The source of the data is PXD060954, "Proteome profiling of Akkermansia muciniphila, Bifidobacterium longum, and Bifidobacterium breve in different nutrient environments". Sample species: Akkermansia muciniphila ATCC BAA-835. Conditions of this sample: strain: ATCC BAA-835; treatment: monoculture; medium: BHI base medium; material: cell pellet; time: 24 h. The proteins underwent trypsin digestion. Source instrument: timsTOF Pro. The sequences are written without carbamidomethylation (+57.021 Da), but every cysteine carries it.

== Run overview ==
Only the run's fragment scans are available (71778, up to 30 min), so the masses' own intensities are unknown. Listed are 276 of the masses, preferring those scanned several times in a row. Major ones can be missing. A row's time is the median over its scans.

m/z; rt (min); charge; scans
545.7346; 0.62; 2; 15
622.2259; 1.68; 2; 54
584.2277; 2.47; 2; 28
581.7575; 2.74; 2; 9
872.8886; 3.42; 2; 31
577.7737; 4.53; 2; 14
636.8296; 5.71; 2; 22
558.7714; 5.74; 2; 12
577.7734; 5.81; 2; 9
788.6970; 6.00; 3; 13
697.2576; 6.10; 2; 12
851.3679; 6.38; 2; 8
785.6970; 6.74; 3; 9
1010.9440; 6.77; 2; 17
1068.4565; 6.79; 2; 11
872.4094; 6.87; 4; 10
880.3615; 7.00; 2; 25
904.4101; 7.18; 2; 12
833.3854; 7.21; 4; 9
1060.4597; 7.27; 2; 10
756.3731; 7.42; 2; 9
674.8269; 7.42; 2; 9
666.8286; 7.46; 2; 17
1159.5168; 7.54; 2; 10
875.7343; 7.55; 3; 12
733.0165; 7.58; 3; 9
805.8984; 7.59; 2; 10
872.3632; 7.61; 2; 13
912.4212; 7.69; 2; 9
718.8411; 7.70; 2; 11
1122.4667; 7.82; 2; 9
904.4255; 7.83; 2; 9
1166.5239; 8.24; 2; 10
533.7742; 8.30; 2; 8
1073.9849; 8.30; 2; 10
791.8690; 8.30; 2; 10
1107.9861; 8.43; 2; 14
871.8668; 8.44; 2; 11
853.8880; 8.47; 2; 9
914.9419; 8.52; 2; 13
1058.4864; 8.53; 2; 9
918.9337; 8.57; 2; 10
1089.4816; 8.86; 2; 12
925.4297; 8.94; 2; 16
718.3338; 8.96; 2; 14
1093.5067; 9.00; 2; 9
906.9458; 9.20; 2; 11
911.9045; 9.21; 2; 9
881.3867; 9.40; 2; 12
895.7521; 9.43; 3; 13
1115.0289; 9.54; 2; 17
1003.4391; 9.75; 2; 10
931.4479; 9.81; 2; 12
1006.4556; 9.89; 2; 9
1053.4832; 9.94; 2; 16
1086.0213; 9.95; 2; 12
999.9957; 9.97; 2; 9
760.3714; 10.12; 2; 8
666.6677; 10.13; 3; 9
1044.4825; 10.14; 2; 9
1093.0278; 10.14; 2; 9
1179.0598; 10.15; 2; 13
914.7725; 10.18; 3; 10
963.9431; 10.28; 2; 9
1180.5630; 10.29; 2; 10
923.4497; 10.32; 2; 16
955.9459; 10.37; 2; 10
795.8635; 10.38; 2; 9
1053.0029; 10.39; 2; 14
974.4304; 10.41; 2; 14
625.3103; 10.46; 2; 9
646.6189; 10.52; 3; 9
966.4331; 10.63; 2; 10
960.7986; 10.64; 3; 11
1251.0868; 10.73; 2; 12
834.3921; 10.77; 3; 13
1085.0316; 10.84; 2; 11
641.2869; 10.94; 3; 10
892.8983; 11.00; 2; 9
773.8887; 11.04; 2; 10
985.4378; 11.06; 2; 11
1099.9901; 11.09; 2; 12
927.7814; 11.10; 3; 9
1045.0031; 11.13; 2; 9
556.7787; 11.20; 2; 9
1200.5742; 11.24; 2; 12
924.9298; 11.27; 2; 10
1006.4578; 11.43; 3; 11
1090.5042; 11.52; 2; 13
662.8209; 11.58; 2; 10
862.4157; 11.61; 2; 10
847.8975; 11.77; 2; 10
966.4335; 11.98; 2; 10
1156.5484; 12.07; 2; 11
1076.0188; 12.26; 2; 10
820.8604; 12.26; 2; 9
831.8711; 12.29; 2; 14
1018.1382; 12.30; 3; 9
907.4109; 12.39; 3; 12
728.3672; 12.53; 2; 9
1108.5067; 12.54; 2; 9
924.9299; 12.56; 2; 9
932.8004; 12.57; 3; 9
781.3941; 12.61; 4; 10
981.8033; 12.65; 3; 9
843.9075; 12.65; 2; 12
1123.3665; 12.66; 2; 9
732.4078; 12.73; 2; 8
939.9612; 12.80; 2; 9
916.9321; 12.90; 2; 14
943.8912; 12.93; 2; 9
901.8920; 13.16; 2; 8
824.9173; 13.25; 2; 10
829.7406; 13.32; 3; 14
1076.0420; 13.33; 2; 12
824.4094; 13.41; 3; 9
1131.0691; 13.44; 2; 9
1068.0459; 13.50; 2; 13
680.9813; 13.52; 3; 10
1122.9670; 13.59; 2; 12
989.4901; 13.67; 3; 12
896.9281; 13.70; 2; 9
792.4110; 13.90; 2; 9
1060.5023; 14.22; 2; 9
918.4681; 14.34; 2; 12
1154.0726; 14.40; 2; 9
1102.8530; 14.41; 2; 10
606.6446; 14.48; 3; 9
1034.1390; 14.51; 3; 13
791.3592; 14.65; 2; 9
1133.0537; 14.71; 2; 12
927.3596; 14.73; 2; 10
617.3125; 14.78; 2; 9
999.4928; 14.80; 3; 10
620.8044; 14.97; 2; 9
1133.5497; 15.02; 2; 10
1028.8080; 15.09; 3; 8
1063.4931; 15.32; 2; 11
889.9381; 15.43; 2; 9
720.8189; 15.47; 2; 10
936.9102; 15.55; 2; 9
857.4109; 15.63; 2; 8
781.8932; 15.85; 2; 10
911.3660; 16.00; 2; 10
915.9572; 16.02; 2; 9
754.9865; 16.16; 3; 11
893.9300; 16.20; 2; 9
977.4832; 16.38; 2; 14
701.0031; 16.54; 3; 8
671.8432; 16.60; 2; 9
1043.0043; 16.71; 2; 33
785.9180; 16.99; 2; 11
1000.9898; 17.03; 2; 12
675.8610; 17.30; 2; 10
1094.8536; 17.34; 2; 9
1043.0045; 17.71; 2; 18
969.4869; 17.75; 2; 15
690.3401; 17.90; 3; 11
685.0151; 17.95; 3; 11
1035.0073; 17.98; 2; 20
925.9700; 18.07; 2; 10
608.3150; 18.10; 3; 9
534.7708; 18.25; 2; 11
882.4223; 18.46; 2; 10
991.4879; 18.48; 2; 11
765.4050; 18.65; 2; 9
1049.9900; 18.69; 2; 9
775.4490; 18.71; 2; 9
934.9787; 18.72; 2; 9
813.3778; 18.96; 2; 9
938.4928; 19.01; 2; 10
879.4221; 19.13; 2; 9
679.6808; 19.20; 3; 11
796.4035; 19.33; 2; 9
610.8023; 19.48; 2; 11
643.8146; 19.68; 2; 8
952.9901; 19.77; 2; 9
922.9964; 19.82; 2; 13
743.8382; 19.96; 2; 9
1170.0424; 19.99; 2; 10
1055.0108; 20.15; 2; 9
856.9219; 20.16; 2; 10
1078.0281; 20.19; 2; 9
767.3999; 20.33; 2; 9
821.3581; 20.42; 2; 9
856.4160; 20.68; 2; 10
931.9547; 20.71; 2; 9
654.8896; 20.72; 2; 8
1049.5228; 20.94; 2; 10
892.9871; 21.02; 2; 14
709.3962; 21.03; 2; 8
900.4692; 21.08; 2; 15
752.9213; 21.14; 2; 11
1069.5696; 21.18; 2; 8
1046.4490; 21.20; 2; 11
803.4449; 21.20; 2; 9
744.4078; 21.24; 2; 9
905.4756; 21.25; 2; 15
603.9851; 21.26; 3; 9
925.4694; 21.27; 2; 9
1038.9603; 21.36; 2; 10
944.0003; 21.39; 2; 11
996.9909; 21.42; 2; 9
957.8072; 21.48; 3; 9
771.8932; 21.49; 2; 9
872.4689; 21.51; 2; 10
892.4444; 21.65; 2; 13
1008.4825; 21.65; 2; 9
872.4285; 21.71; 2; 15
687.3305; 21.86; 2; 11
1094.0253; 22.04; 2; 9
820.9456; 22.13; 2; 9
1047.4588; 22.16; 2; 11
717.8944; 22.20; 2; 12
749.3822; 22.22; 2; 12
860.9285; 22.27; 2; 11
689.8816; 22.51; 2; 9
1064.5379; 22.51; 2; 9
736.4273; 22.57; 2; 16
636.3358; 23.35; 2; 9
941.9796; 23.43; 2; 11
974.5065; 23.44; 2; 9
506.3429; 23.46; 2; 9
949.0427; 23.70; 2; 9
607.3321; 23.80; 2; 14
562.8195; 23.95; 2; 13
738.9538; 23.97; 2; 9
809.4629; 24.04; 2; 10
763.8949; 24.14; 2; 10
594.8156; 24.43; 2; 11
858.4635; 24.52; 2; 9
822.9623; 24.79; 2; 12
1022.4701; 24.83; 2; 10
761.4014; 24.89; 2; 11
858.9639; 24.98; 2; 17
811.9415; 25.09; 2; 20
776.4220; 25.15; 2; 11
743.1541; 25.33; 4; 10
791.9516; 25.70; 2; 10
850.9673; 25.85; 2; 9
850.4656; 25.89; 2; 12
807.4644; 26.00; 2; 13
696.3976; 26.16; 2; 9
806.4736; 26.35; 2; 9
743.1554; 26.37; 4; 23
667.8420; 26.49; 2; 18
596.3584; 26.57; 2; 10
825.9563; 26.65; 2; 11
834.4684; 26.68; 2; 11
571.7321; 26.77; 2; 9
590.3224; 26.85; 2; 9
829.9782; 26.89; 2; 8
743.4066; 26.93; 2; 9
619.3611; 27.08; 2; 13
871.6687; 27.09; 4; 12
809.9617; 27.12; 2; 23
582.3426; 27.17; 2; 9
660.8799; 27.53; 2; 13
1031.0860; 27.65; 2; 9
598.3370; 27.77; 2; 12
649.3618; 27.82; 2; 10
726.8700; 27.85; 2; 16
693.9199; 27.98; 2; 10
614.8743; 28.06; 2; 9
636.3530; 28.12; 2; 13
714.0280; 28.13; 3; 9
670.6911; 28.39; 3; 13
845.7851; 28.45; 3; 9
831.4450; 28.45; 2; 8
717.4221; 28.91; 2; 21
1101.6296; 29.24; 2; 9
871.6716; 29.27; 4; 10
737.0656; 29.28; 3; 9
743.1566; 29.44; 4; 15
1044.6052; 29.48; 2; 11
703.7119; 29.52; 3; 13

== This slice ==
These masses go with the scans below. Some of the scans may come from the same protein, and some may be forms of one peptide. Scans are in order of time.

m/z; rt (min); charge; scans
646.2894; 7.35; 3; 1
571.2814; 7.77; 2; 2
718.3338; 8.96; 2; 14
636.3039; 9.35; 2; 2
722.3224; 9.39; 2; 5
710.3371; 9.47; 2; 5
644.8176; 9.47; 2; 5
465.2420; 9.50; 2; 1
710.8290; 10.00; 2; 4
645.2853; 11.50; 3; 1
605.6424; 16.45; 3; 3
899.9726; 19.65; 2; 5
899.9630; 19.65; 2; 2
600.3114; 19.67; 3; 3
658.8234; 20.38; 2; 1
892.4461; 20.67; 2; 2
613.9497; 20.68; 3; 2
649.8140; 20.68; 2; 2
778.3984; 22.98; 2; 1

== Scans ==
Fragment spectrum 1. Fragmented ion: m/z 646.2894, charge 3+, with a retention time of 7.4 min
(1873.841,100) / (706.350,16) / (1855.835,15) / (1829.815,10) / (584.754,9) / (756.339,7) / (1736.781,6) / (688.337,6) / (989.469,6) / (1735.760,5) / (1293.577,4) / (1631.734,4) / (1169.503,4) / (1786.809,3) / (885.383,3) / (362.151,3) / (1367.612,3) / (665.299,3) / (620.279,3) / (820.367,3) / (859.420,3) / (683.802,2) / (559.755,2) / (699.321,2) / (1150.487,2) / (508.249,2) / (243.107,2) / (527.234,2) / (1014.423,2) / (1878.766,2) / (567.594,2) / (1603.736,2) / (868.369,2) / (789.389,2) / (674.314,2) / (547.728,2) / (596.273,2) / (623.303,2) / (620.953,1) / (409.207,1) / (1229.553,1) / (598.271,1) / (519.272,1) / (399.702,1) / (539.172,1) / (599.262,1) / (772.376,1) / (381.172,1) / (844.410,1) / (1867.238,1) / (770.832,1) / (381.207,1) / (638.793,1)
Peak annotations: y2 +HS (243.107), y4 +FH (527.234), y5 +A (598.271), y6 +T (699.321), y7 +G (756.339), y8 +E (885.383), y9 +E (1014.423), y11-H2O++ (584.754)
Candidate: HPVTSPMTAEEGTAFHHS isolated at M+1
Assignment confidence: fairly high, 90%
Other possibilities: none close

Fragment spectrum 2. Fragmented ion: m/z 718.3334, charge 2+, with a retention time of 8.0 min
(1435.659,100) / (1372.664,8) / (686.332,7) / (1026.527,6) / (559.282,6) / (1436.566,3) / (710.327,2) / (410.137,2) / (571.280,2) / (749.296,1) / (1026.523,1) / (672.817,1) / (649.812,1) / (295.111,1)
Peak annotations: y5 (559.282), y9 (1026.527), y10++ +D (571.280), b2 +M[Oxidation]F (295.111), b3 +D (410.137), b6 +PNQ (749.296), precursor-CH4SO++ (686.332), precursor (1435.659)
Candidate: M[Oxidation]FDPNQKPDTAR
Assignment confidence: fairly high, 90%
Other possibilities: none close

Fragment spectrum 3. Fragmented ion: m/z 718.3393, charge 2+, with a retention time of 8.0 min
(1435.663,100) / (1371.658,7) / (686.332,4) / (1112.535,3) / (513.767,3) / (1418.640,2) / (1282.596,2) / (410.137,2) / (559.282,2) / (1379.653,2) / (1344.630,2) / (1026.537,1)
Same precursor as scan 2 and at about the same time. The peaks in common include scan 2's b3, y5 and y9.
Peak annotations: y5 (559.282), y9 (1026.537), y9++ (513.767), b3 +M[Oxidation]FD (410.137), precursor-CH4SO++ (686.332), precursor (1435.663)
Candidate: M[Oxidation]FDPNQKPDTAR
Assignment confidence: low, 60%
Other possibilities: none close

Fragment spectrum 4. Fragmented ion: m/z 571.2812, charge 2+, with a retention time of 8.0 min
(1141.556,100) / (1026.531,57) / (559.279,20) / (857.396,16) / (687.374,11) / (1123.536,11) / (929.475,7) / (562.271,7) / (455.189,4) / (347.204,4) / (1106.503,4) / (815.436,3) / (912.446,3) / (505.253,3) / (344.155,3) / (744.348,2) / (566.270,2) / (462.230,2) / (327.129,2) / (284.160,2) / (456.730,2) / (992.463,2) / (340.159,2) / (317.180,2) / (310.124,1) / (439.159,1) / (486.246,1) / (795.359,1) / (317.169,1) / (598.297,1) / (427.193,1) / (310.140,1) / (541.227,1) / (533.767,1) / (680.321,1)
Against scan 2, the neutral mass is about 294.10 Da lighter. Recurring here: that scan's y5 and y9. Shifted by that mass: scan 2's b6 to 455.189 (b4 here).
Peak annotations: y3 +TAR (347.204), y4 +D (462.230), y5 +P (559.279), y6 +K (687.374), y7 +Q (815.436), y8 +N (929.475), y9 +P (1026.531), b3 +DPN (327.129), b4 +Q (455.189), b7 +KPD (795.359), y8-NH3 (912.446), y8-NH3++ (456.730), y9-NH3++ (505.253), a4 (427.193), precursor-H2O++ (562.271), precursor (1141.556), int(PNQ) (340.159)
Candidate: DPNQKPDTAR
Assignment confidence: high, 99%
Other possibilities: none close

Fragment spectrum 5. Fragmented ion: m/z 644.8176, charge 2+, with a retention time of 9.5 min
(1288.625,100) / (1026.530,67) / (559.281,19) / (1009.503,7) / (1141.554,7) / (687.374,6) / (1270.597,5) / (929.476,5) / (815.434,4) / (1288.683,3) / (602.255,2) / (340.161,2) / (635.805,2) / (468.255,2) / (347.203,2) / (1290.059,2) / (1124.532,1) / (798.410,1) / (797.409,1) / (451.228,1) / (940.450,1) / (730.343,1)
Relative to scan 4, this peptide measures about 147.07 Da heavier. The peaks in common include scan 4's y3, y5, y6, y7, y8 and y9. Moved by the same mass: that scan's b4 to 602.255 (b5 here).
Peak annotations: y3 +TAR (347.203), y5 +PD (559.281), y6 +K (687.374), y7 +Q (815.434), y8 +N (929.476), y9 +P (1026.530), y10 +D (1141.554), b5 (602.255), b6 +K (730.343), y7-NH3 (798.410), y9-NH3 (1009.503), y10-NH3 (1124.532), precursor-H2O++ (635.805), precursor (1288.625), int(PNQ) (340.161), int(PNQK) (468.255)
Candidate: FDPNQKPDTAR
Assignment confidence: high, 99%
Other possibilities: none close

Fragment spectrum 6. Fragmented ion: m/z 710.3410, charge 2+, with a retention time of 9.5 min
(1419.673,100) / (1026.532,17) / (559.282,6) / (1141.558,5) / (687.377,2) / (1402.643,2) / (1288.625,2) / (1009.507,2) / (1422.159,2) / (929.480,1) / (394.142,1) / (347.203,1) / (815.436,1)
Relative to scan 2, the neutral mass is about 15.98 Da lighter. The peaks in common include scan 2's y5 and y9. Shifted by that mass: scan 2's b3 to 394.142.
Peak annotations: y3 +TAR (347.203), y5 +PD (559.282), y6 +K (687.377), y7 +Q (815.436), y8 +N (929.480), y9 +P (1026.532), y10 +D (1141.558), y11 +F (1288.625), b3 +MFD (394.142), y9-NH3 (1009.507), precursor (1419.673)
Candidate: MFDPNQKPDTAR
Assignment confidence: fairly high, 90%
Other possibilities: none close

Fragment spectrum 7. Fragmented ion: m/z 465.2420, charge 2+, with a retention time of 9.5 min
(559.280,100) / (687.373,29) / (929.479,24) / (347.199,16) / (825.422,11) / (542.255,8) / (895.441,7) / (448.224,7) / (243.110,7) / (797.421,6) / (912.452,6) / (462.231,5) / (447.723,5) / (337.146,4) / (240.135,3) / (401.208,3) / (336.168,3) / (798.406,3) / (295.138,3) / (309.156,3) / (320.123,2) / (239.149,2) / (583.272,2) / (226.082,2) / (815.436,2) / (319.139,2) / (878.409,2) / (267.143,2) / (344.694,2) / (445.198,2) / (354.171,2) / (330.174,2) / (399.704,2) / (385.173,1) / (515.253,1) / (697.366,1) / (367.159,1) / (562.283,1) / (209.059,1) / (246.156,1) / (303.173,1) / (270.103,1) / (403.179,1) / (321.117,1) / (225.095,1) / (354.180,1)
Relative to scan 4, the neutral mass is about 212.08 Da lighter. The peaks in common include scan 4's y3, y4, y5, y6 and y7. Moved by the same mass: that scan's b4 to 243.110 (b2 here), b7 to 583.272 (b5 here).
Peak annotations: y2 +AR (246.156), y3 +T (347.199), y4 +D (462.231), y5 +P (559.280), y6 +K (687.373), y7 +Q (815.436), b2 +NQ (243.110), b5 +KPD (583.272), y3-NH3 (330.174), y4-NH3 (445.198), y5-NH3 (542.255), y7-H2O (797.421), y7-NH3 (798.406), y7-NH3++ (399.704), b2-H2O (225.095), b2-NH3 (226.082), b3-NH3 (354.180), precursor (929.479), int(PDTA) (385.173)
Candidate: NQKPDTAR
Assignment confidence: high, 99%
Other possibilities: none close

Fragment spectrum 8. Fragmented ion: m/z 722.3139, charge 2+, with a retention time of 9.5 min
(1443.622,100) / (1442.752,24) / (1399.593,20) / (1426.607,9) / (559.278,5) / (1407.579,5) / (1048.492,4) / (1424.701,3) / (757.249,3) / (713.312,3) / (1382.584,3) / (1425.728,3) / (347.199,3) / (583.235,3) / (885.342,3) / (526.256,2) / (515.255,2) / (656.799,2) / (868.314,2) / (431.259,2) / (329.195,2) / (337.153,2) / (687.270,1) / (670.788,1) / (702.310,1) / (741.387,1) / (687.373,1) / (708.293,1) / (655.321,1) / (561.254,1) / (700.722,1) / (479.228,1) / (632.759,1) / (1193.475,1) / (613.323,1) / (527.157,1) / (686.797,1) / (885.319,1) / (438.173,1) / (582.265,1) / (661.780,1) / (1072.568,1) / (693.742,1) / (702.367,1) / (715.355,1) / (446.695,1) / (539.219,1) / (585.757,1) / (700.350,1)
Peak annotations: y3 +TAR (347.199), y5 +PD (559.278), y6 +K (687.373), b6 (757.249), b7 +K (885.342), b7-NH3 (868.314), precursor-H2O++ (713.312), precursor (1443.622)
Candidate: MFDPNQKPDTAR + an aluminium ion in place of three protons (+23.958 Da) (site open)
Assignment confidence: low, 40%
Other possibilities: none close

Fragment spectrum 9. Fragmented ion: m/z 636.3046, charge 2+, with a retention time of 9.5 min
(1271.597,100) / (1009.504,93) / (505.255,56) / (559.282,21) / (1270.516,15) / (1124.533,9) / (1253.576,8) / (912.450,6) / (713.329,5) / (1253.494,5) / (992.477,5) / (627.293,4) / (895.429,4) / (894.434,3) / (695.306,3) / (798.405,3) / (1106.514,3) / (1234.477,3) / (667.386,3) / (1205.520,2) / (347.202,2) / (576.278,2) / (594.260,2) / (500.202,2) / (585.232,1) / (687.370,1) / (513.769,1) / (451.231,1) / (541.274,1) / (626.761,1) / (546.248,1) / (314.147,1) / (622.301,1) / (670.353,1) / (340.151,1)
Peak annotations: y3 +TAR (347.202), y5 +PD (559.282), y6 +K (687.370), y7 +Q[Ammonia-loss] (798.405), y8 +N (912.450), y9 +P (1009.504), y9++ (505.255), y10 +D (1124.533), b5 (585.232), b6 +K (713.329), y5-H2O (541.274), y6-NH3 (670.353), y8-H2O (894.434), y8-NH3 (895.429), y9-NH3 (992.477), y10-H2O (1106.514), b6-H2O (695.306), precursor-H2O++ (627.293), precursor (1271.597), int(PNQ[Ammonia-loss]K) (451.231)
Candidate: FDPNQ[Ammonia-loss]KPDTAR
Assignment confidence: low, 45%
Other possibilities: FDPN[Ammonia-loss]QKPDTAR (very low, 30%)
The fragments leave the site open.

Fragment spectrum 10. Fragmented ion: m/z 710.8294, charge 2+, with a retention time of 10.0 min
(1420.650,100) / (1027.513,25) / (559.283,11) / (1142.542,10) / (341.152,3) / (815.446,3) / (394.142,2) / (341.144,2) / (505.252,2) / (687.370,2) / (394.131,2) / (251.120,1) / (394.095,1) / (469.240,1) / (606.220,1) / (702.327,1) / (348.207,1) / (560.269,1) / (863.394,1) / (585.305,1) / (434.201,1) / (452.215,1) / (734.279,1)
Compared with scan 6, the neutral mass is about 0.98 Da heavier. Recurring here: scan 6's b3, y5 and y6. Moved by the same mass: that scan's y9 to 1027.513, y10 to 1142.542.
Peak annotations: y5 (559.283), y6 +K (687.370), y9 +PN[Deamidated]Q (1027.513), y10 +D (1142.542), b3 +MFD (394.142), b5 +PN[Deamidated] (606.220), b6 +Q (734.279), y9-H2O++ (505.252), a2 (251.120), precursor (1420.650), int(PN[Deamidated]Q) (341.144), int(PN[Deamidated]QK) (469.240)
Candidate: MFDPN[Deamidated]QKPDTAR
Assignment confidence: fairly high, 90%
Other possibilities: none close

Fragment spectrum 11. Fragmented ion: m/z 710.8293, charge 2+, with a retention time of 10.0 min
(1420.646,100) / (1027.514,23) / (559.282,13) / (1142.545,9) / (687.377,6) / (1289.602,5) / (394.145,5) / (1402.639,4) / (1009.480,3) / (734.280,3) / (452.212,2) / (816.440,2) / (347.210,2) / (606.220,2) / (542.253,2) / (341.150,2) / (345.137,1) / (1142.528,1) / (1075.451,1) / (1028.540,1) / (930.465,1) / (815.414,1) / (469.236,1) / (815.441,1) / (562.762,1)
Same precursor as scan 10 and at about the same time. Recurring here: that scan's b3, b5, b6, y5, y6, y9 and y10.
Peak annotations: y3 +TAR (347.210), y5 +PD (559.282), y6 +K (687.377), y7 +Q (815.441), y8 +N[Deamidated] (930.465), y9 +P (1027.514), y10 +D (1142.545), y11 +F (1289.602), b3 +MFD (394.145), b5 +PN[Deamidated] (606.220), b6 +Q (734.280), y5-NH3 (542.253), y10-H2O++ (562.762), precursor (1420.646)
Candidate: MFDPN[Deamidated]QKPDTAR
Assignment confidence: high, 99%
Other possibilities: none close

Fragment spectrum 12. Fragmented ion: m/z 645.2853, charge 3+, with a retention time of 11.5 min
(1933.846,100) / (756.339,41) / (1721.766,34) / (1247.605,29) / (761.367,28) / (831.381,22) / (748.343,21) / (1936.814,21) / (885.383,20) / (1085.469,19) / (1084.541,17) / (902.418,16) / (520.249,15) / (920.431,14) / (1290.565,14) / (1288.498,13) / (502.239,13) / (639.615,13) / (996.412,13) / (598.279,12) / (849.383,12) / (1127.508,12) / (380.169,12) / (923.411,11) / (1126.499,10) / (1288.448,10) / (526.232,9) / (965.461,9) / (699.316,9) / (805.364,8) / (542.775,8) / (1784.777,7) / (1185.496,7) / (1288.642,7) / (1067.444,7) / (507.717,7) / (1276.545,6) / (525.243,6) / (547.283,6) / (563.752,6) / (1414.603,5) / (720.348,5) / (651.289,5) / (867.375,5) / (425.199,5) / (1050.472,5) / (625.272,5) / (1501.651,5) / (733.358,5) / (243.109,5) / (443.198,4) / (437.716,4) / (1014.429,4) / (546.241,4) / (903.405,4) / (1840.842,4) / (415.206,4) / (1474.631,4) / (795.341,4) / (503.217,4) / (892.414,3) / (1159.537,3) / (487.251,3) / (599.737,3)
Peak annotations: y2 +HS (243.109), y3 +H (380.169), y5 +AF (598.279), y6 +T (699.316), y7 +G (756.339), y8 +E (885.383), y8++ (443.198), y9 +E (1014.429), y9++ (507.717), y10 +A (1085.469), y13 +PMT (1414.603), y14 +S (1501.651), b5 (520.249), b7 +PM (748.343), b8 +T (849.383), b8++ (425.199), b9 +A (920.431), b10++ +E (525.243), y8-H2O (867.375), y9-H2O (996.412), y10-H2O (1067.444), b4-H2O (415.206), b5-H2O (502.239), b8-H2O (831.381), b9-H2O (902.418), a7 (720.348), precursor-NH3+++ (639.615), precursor (1933.846)
Candidate: H[Oxidation]PVT[Dehydrated]SPMTAEEGTAFHHS
Assignment confidence: low, 45%
Other possibilities: HP[Oxidation]VT[Dehydrated]SPMTAEEGTAFHHS (low, 45%)
The fragments leave the site open.

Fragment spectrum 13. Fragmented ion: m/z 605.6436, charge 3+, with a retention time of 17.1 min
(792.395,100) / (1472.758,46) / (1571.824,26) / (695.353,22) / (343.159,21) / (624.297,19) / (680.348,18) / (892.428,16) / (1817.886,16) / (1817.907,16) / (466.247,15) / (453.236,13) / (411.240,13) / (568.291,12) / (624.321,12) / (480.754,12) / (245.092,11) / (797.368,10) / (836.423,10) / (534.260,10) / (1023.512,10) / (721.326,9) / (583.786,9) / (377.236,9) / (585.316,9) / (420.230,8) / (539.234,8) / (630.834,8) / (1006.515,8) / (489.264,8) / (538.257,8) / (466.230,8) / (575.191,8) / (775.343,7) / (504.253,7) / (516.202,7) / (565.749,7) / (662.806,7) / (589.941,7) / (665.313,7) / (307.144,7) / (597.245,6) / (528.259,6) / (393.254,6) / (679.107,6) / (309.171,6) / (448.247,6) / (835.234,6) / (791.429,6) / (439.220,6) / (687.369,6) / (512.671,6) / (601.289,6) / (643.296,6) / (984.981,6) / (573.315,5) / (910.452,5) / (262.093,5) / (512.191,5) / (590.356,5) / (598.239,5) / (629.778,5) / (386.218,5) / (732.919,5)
Peak annotations: y4 (466.247), y6 +GT (624.321), y7 +A (695.353), y8 +P (792.395), y13++ (680.348), y14 +I (1472.758), y15 +V (1571.824), b3 +ENV (343.159), b7 (797.368), b8 +L (910.452), b9 +I (1023.512), b4-NH3 (439.220), b8-H2O (892.428), b9-NH3 (1006.515)
Candidate: ENVIM[Oxidation]GHLIPAGTGFSR
Assignment confidence: high, 99%
Other possibilities: none close

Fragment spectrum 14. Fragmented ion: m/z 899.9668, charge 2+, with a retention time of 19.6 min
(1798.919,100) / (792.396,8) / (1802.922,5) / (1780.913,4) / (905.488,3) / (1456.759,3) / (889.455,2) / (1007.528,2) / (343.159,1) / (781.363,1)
Against scan 13, the neutral mass is about 15.99 Da lighter. Shared peaks include scan 13's b3 and y8. Moved by the same mass: that scan's b7 to 781.363, b9 to 1007.528, y14 to 1456.759.
Peak annotations: y8 (792.396), y9 +I (905.488), y14 (1456.759), b3 +ENV (343.159), b7 (781.363), b9 +LI (1007.528), precursor (1798.919)
Candidate: ENVIMGHLIPAGTGFSR
Assignment confidence: fairly high, 90%
Other possibilities: none close

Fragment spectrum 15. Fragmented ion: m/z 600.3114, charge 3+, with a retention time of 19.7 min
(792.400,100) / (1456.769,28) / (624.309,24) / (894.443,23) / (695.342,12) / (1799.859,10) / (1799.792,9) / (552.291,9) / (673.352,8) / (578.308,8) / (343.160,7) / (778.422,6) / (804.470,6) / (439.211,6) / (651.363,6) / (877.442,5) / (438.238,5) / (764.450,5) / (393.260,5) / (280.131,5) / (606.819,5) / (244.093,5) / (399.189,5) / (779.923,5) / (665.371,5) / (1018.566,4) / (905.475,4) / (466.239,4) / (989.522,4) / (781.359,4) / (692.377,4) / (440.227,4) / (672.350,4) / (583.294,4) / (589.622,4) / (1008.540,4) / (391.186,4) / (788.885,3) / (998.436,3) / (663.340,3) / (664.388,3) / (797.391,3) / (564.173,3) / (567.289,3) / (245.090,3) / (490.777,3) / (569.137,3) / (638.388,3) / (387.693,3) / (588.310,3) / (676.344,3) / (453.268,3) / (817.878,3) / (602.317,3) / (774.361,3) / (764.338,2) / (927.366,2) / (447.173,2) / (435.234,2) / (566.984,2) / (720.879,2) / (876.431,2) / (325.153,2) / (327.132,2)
Same neutral mass as scan 14, at another charge and at about the same time. Recurring here: scan 14's b3, b7, y8, y9 and y14.
Peak annotations: y4 (466.239), y5 +T (567.289), y6 +G (624.309), y7 +A (695.342), y8 +P (792.400), y9 +I (905.475), y10 +L (1018.566), y11++ +H (578.308), y12++ +G (606.819), y13++ +M (672.350), y14 +I (1456.769), y15++ +V (778.422), b2 +EN (244.093), b3 +V (343.160), b7 (781.359), b7++ (391.186), b8 +L (894.443), b11++ +IPA (588.310), y8-H2O++ (387.693), y13-H2O++ (663.340), b3-H2O (325.153), b4-H2O (438.238), b4-NH3 (439.211), b7-NH3 (764.338), b8-H2O (876.431), b9-H2O (989.522)
Candidate: ENVIMGHLIPAGTGFSR
Assignment confidence: high, 99%
Other possibilities: none close

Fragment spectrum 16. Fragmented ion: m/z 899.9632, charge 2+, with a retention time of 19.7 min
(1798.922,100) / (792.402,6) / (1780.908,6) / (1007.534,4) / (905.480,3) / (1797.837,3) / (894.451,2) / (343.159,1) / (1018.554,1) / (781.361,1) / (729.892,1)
The same neutral mass as scan 15, in a different charge state and at about the same time. Recurring here: that scan's b3, b7, b8, y8, y9 and y10.
Peak annotations: y8 (792.402), y9 +I (905.480), y10 +L (1018.554), b3 +ENV (343.159), b7 (781.361), b8 +L (894.451), b9 +I (1007.534), precursor (1798.922)
Candidate: ENVIMGHLIPAGTGFSR
Assignment confidence: fairly high, 90%
Other possibilities: none close

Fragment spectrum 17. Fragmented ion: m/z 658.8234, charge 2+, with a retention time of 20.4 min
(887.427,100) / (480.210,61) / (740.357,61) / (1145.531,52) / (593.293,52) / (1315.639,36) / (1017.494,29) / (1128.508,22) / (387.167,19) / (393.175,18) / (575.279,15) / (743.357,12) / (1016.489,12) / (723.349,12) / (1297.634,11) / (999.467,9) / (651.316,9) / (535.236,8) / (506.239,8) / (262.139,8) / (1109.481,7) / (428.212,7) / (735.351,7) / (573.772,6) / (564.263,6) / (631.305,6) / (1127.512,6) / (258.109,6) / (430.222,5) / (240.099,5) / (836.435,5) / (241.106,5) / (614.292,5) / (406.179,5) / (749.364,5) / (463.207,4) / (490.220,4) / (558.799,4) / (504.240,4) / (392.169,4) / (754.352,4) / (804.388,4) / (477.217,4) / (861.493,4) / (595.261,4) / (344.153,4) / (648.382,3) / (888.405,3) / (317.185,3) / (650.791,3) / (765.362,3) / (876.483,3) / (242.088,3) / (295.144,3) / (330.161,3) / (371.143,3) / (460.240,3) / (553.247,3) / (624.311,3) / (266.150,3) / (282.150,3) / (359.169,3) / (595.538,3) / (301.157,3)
Peak annotations: -
Candidate: unidentified
Some peaks fit a peptide that may have been co-isolated: AVEQFFISMDK, charge 2, m/z 657.82; its peaks: y2 (262.139), b4 (428.212), y4 (480.210), b5 (575.279), y5 (593.293), y7 (887.427)

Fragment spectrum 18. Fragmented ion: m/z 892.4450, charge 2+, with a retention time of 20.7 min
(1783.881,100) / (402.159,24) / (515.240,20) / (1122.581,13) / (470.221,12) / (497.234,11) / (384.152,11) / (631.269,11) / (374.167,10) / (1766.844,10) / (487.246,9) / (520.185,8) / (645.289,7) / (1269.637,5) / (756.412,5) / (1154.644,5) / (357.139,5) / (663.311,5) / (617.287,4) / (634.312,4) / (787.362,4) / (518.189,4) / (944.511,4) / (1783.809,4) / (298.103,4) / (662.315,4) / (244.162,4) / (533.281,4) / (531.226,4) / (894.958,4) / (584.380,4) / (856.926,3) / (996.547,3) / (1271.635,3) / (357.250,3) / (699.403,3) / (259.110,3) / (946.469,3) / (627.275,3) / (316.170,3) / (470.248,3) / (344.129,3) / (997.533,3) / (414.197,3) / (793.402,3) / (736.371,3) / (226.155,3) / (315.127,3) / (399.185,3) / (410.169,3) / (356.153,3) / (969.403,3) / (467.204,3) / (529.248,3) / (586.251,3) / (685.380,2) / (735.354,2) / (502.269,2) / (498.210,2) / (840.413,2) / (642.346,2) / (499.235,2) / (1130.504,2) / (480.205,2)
Peak annotations: y2 +PK (244.162), y3 +L (357.250), y5 +NL (584.380), y6 +D (699.403), y9 +PEA (996.547), y10++ +S[Dehydrated] (533.281), y11 +G (1122.581), y12 +F (1269.637), y16++ (856.926), b3 +AEN (315.127), b4 +S (402.159), b5 +I (515.240), b6 +F (662.315), y2-H2O (226.155), b3-NH3 (298.103), b4-H2O (384.152), b5-H2O (497.234), b5-NH3 (498.210), b6-NH3 (645.289), a4 (374.167), precursor (1783.881), int(ADNL) (414.197)
Candidate: AENSIFGS[Dehydrated]PEADNLLPK
Assignment confidence: fairly high, 85%
Other possibilities: AENSIFGSPE[Dehydrated]ADNLLPK (very low, 5%)
The fragments leave the site open.

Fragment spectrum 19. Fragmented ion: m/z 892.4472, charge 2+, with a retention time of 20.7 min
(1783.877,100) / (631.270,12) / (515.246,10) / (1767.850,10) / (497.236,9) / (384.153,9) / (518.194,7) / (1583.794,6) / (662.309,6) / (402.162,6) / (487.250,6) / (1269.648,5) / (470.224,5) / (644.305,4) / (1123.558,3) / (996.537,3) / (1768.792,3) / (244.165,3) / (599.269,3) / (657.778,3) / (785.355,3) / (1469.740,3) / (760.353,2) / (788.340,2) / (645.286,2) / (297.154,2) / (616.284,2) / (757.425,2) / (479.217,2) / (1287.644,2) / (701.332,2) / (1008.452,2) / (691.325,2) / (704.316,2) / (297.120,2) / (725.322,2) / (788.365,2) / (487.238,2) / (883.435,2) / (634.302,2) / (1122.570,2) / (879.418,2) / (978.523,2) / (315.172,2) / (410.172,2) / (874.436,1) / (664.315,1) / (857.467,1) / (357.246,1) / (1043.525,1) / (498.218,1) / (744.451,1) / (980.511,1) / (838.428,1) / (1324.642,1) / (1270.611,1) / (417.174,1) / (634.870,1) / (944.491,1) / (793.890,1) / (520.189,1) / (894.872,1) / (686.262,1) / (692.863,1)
Same precursor as scan 18 and at about the same time. The peaks in common include scan 18's b4, b5, b6, y2, y3, y9, y11 and y12.
Peak annotations: y2 +PK (244.165), y3 +L (357.246), y9 (996.537), y11 +GS[Dehydrated] (1122.570), y12 +F (1269.648), y14 +SI (1469.740), y15 +N (1583.794), b4 (402.162), b5 +I (515.246), b6 +F (662.309), b8 +GS[Dehydrated] (788.365), y9-H2O (978.523), b3-H2O (297.120), b4-H2O (384.153), b5-H2O (497.236), b5-NH3 (498.218), b6-H2O (644.305), b6-NH3 (645.286), b7-H2O (701.332), a5 (487.250), precursor-H2O++ (883.435), precursor (1783.877)
Candidate: AENSIFGS[Dehydrated]PEADNLLPK
Assignment confidence: medium, 70%
Other possibilities: AENSIFGSPEAD[Dehydrated]NLLPK (very low, 5%); AENSIFGSPE[Dehydrated]ADNLLPK (very low, 5%)
The fragments leave the site open.

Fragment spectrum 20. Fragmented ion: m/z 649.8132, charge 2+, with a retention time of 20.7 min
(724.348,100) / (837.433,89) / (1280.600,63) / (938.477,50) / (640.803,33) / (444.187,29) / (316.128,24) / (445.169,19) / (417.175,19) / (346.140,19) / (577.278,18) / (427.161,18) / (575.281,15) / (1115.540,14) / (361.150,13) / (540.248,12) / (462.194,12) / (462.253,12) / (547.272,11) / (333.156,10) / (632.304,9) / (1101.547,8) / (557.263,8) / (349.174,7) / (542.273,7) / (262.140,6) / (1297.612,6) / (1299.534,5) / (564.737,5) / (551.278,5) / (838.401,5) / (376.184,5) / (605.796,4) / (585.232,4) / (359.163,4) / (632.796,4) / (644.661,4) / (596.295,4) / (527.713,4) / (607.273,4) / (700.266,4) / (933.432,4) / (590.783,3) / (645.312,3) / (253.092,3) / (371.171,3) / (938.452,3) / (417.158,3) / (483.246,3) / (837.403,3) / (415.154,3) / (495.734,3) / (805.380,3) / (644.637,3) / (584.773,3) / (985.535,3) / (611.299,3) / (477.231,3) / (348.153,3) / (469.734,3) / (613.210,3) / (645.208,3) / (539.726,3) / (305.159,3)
Peak annotations: y2 +DK (262.140), y3 +S (349.174), y4 +L (462.253), y5 +D (577.278), y6 +F (724.348), y7 +L (837.433), y8 +T (938.477), y9 +Y (1101.547), y9++ (551.278), b3 +T[Dehydrated]NY (361.150), b4 +T (462.194), b5 +L (575.281), y9-H2O++ (542.273), b4-H2O (444.187), b4-NH3 (445.169), b5-H2O (557.263), b8-NH3 (933.432), a3 (333.156), precursor-H2O++ (640.803), int(LFD) (376.184), int(TLFD) (477.231)
Candidate: T[Dehydrated]NYTLFDLSDK
Assignment confidence: fairly high, 90%
Other possibilities: none close

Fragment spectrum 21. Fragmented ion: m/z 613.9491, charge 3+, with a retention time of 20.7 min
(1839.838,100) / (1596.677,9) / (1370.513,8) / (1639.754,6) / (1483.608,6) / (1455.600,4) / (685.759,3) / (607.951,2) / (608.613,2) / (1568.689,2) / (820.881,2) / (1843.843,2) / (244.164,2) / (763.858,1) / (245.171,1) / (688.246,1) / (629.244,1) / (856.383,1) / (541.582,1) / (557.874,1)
Peak annotations: -
Candidate: none found

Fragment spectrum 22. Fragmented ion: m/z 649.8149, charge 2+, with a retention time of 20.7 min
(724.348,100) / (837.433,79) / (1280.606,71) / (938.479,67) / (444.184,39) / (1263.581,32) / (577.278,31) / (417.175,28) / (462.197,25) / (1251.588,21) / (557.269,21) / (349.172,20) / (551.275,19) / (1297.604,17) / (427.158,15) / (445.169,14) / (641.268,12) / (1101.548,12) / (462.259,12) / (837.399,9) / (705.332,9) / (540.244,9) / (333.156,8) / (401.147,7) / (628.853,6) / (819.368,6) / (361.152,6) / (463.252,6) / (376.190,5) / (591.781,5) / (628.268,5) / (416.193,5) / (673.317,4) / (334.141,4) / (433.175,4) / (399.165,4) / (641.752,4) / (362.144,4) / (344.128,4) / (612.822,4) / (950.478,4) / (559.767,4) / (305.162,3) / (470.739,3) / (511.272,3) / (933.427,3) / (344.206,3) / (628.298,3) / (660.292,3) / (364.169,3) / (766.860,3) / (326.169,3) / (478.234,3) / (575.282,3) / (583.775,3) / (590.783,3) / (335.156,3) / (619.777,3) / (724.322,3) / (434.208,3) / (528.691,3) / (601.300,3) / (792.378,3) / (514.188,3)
The same precursor as scan 20 and at about the same time. The peaks in common include that scan's y3, y4, y5, y6, y7, y8, y9 and y9++.
Peak annotations: y3 +SDK (349.172), y4 +L (462.259), y5 +D (577.278), y6 +F (724.348), y7 +L (837.433), y8 +T (938.479), y9 +Y (1101.548), y9++ (551.275), b3 +T[Dehydrated]NY (361.152), b4 +T (462.197), b5 +L (575.282), b8 +FDL (950.478), b3-NH3 (344.128), b4-H2O (444.184), b4-NH3 (445.169), b5-H2O (557.269), b6-NH3 (705.332), b7-H2O (819.368), b8-NH3 (933.427), a3 (333.156)
Candidate: T[Dehydrated]NYTLFDLSDK
Assignment confidence: fairly high, 90%
Other possibilities: none close

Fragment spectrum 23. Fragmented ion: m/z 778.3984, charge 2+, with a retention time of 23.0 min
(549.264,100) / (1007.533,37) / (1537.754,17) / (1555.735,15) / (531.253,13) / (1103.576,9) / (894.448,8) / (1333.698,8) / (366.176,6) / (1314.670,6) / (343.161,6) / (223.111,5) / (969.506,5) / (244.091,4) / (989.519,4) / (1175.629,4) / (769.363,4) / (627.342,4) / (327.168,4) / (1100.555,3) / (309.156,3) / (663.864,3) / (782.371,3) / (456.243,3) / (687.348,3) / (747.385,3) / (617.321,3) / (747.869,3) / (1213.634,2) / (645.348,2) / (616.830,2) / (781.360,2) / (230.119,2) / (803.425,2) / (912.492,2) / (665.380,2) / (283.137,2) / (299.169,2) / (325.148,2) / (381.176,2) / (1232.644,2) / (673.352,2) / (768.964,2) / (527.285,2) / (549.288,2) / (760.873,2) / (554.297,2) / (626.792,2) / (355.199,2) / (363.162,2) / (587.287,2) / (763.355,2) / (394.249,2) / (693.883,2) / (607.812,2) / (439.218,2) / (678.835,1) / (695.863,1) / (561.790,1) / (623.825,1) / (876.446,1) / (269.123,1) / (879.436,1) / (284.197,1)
Against scan 16, this peptide measures about 243.13 Da lighter. Recurring here: that scan's b3, b7, b8 and b9. Moved by the same mass: that scan's y8 to 549.264 (y6 here).
Peak annotations: y2 +GF (223.111), y4 +GT (381.176), y6 +PA (549.264), y9 +HLI (912.492), y10 +G (969.506), y11 +M (1100.555), y12 +I (1213.634), b2 +EN (244.091), b3 +V (343.161), b4 +I (456.243), b5 +M (587.287), b7 +GH (781.360), b8 +L (894.448), b9 +I (1007.533), b11 +PA (1175.629), b12 +G (1232.644), b12++ (616.830), b13 +T (1333.698), b14++ +G (695.863), y4-H2O (363.162), y6-H2O (531.253), b3-H2O (325.148), b4-NH3 (439.218), b7-H2O (763.355), b8-H2O (876.446), b9-H2O (989.519), b12-H2O++ (607.812), b14-NH3++ (687.348), int(PAGT) (327.168)
Candidate: ENVIMGHLIPAGTGF
Assignment confidence: high, 99%
Other possibilities: none close

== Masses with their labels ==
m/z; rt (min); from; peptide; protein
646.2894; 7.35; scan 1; HPVTSPMTAEEGTAFHHS isolated at M+1; a variant or close relative of Glutamate decarboxylase (B2UN99)
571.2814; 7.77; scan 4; DPNQKPDTAR; Glutamate decarboxylase (B2UN99)
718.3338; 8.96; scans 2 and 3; M[Oxidation]FDPNQKPDTAR; Glutamate decarboxylase (B2UN99)
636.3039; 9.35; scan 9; FDPNQ[Ammonia-loss]KPDTAR (only a guess); Glutamate decarboxylase (B2UN99), if the peptide is right
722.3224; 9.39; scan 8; MFDPNQKPDTAR with an aluminium ion in place of three protons (+23.958 Da); the site is not settled (only a guess); Glutamate decarboxylase (B2UN99), if the peptide is right
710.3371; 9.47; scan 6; MFDPNQKPDTAR; Glutamate decarboxylase (B2UN99)
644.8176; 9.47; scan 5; FDPNQKPDTAR; Glutamate decarboxylase (B2UN99)
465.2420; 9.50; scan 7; NQKPDTAR; Glutamate decarboxylase (B2UN99)
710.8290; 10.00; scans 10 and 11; MFDPN[Deamidated]QKPDTAR; Glutamate decarboxylase (B2UN99)
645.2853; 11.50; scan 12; H[Oxidation]PVT[Dehydrated]SPMTAEEGTAFHHS (site uncertain); a variant or close relative of Glutamate decarboxylase (B2UN99)
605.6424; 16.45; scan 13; ENVIM[Oxidation]GHLIPAGTGFSR; rpoC
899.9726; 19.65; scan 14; ENVIMGHLIPAGTGFSR; rpoC
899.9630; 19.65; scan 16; ENVIMGHLIPAGTGFSR; rpoC
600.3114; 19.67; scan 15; ENVIMGHLIPAGTGFSR; rpoC
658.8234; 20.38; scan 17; no label; -
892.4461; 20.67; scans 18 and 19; AENSIFGS[Dehydrated]PEADNLLPK (site uncertain); Glutamate decarboxylase (B2UN99)
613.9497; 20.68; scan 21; no label; -
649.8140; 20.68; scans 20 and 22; T[Dehydrated]NYTLFDLSDK; a variant or close relative of Glutamate decarboxylase (B2UN99)
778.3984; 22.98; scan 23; ENVIMGHLIPAGTGF; rpoC

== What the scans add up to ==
- Scans 1, 2, 4, 5, 6, 7, 10, 11, 12, 18, 19, 20 and 22: 7 peptides of Glutamate decarboxylase (Amuc_0372, B2UN99) or of its close relatives. Scans 3, 8 and 9 may belong here too.
- Scans 13, 14, 15, 16 and 23: 2 peptides of DNA-directed RNA polymerase subunit beta' (rpoC, B2UQY1). These scans cover residues 1340-1356 of its 1398 residues.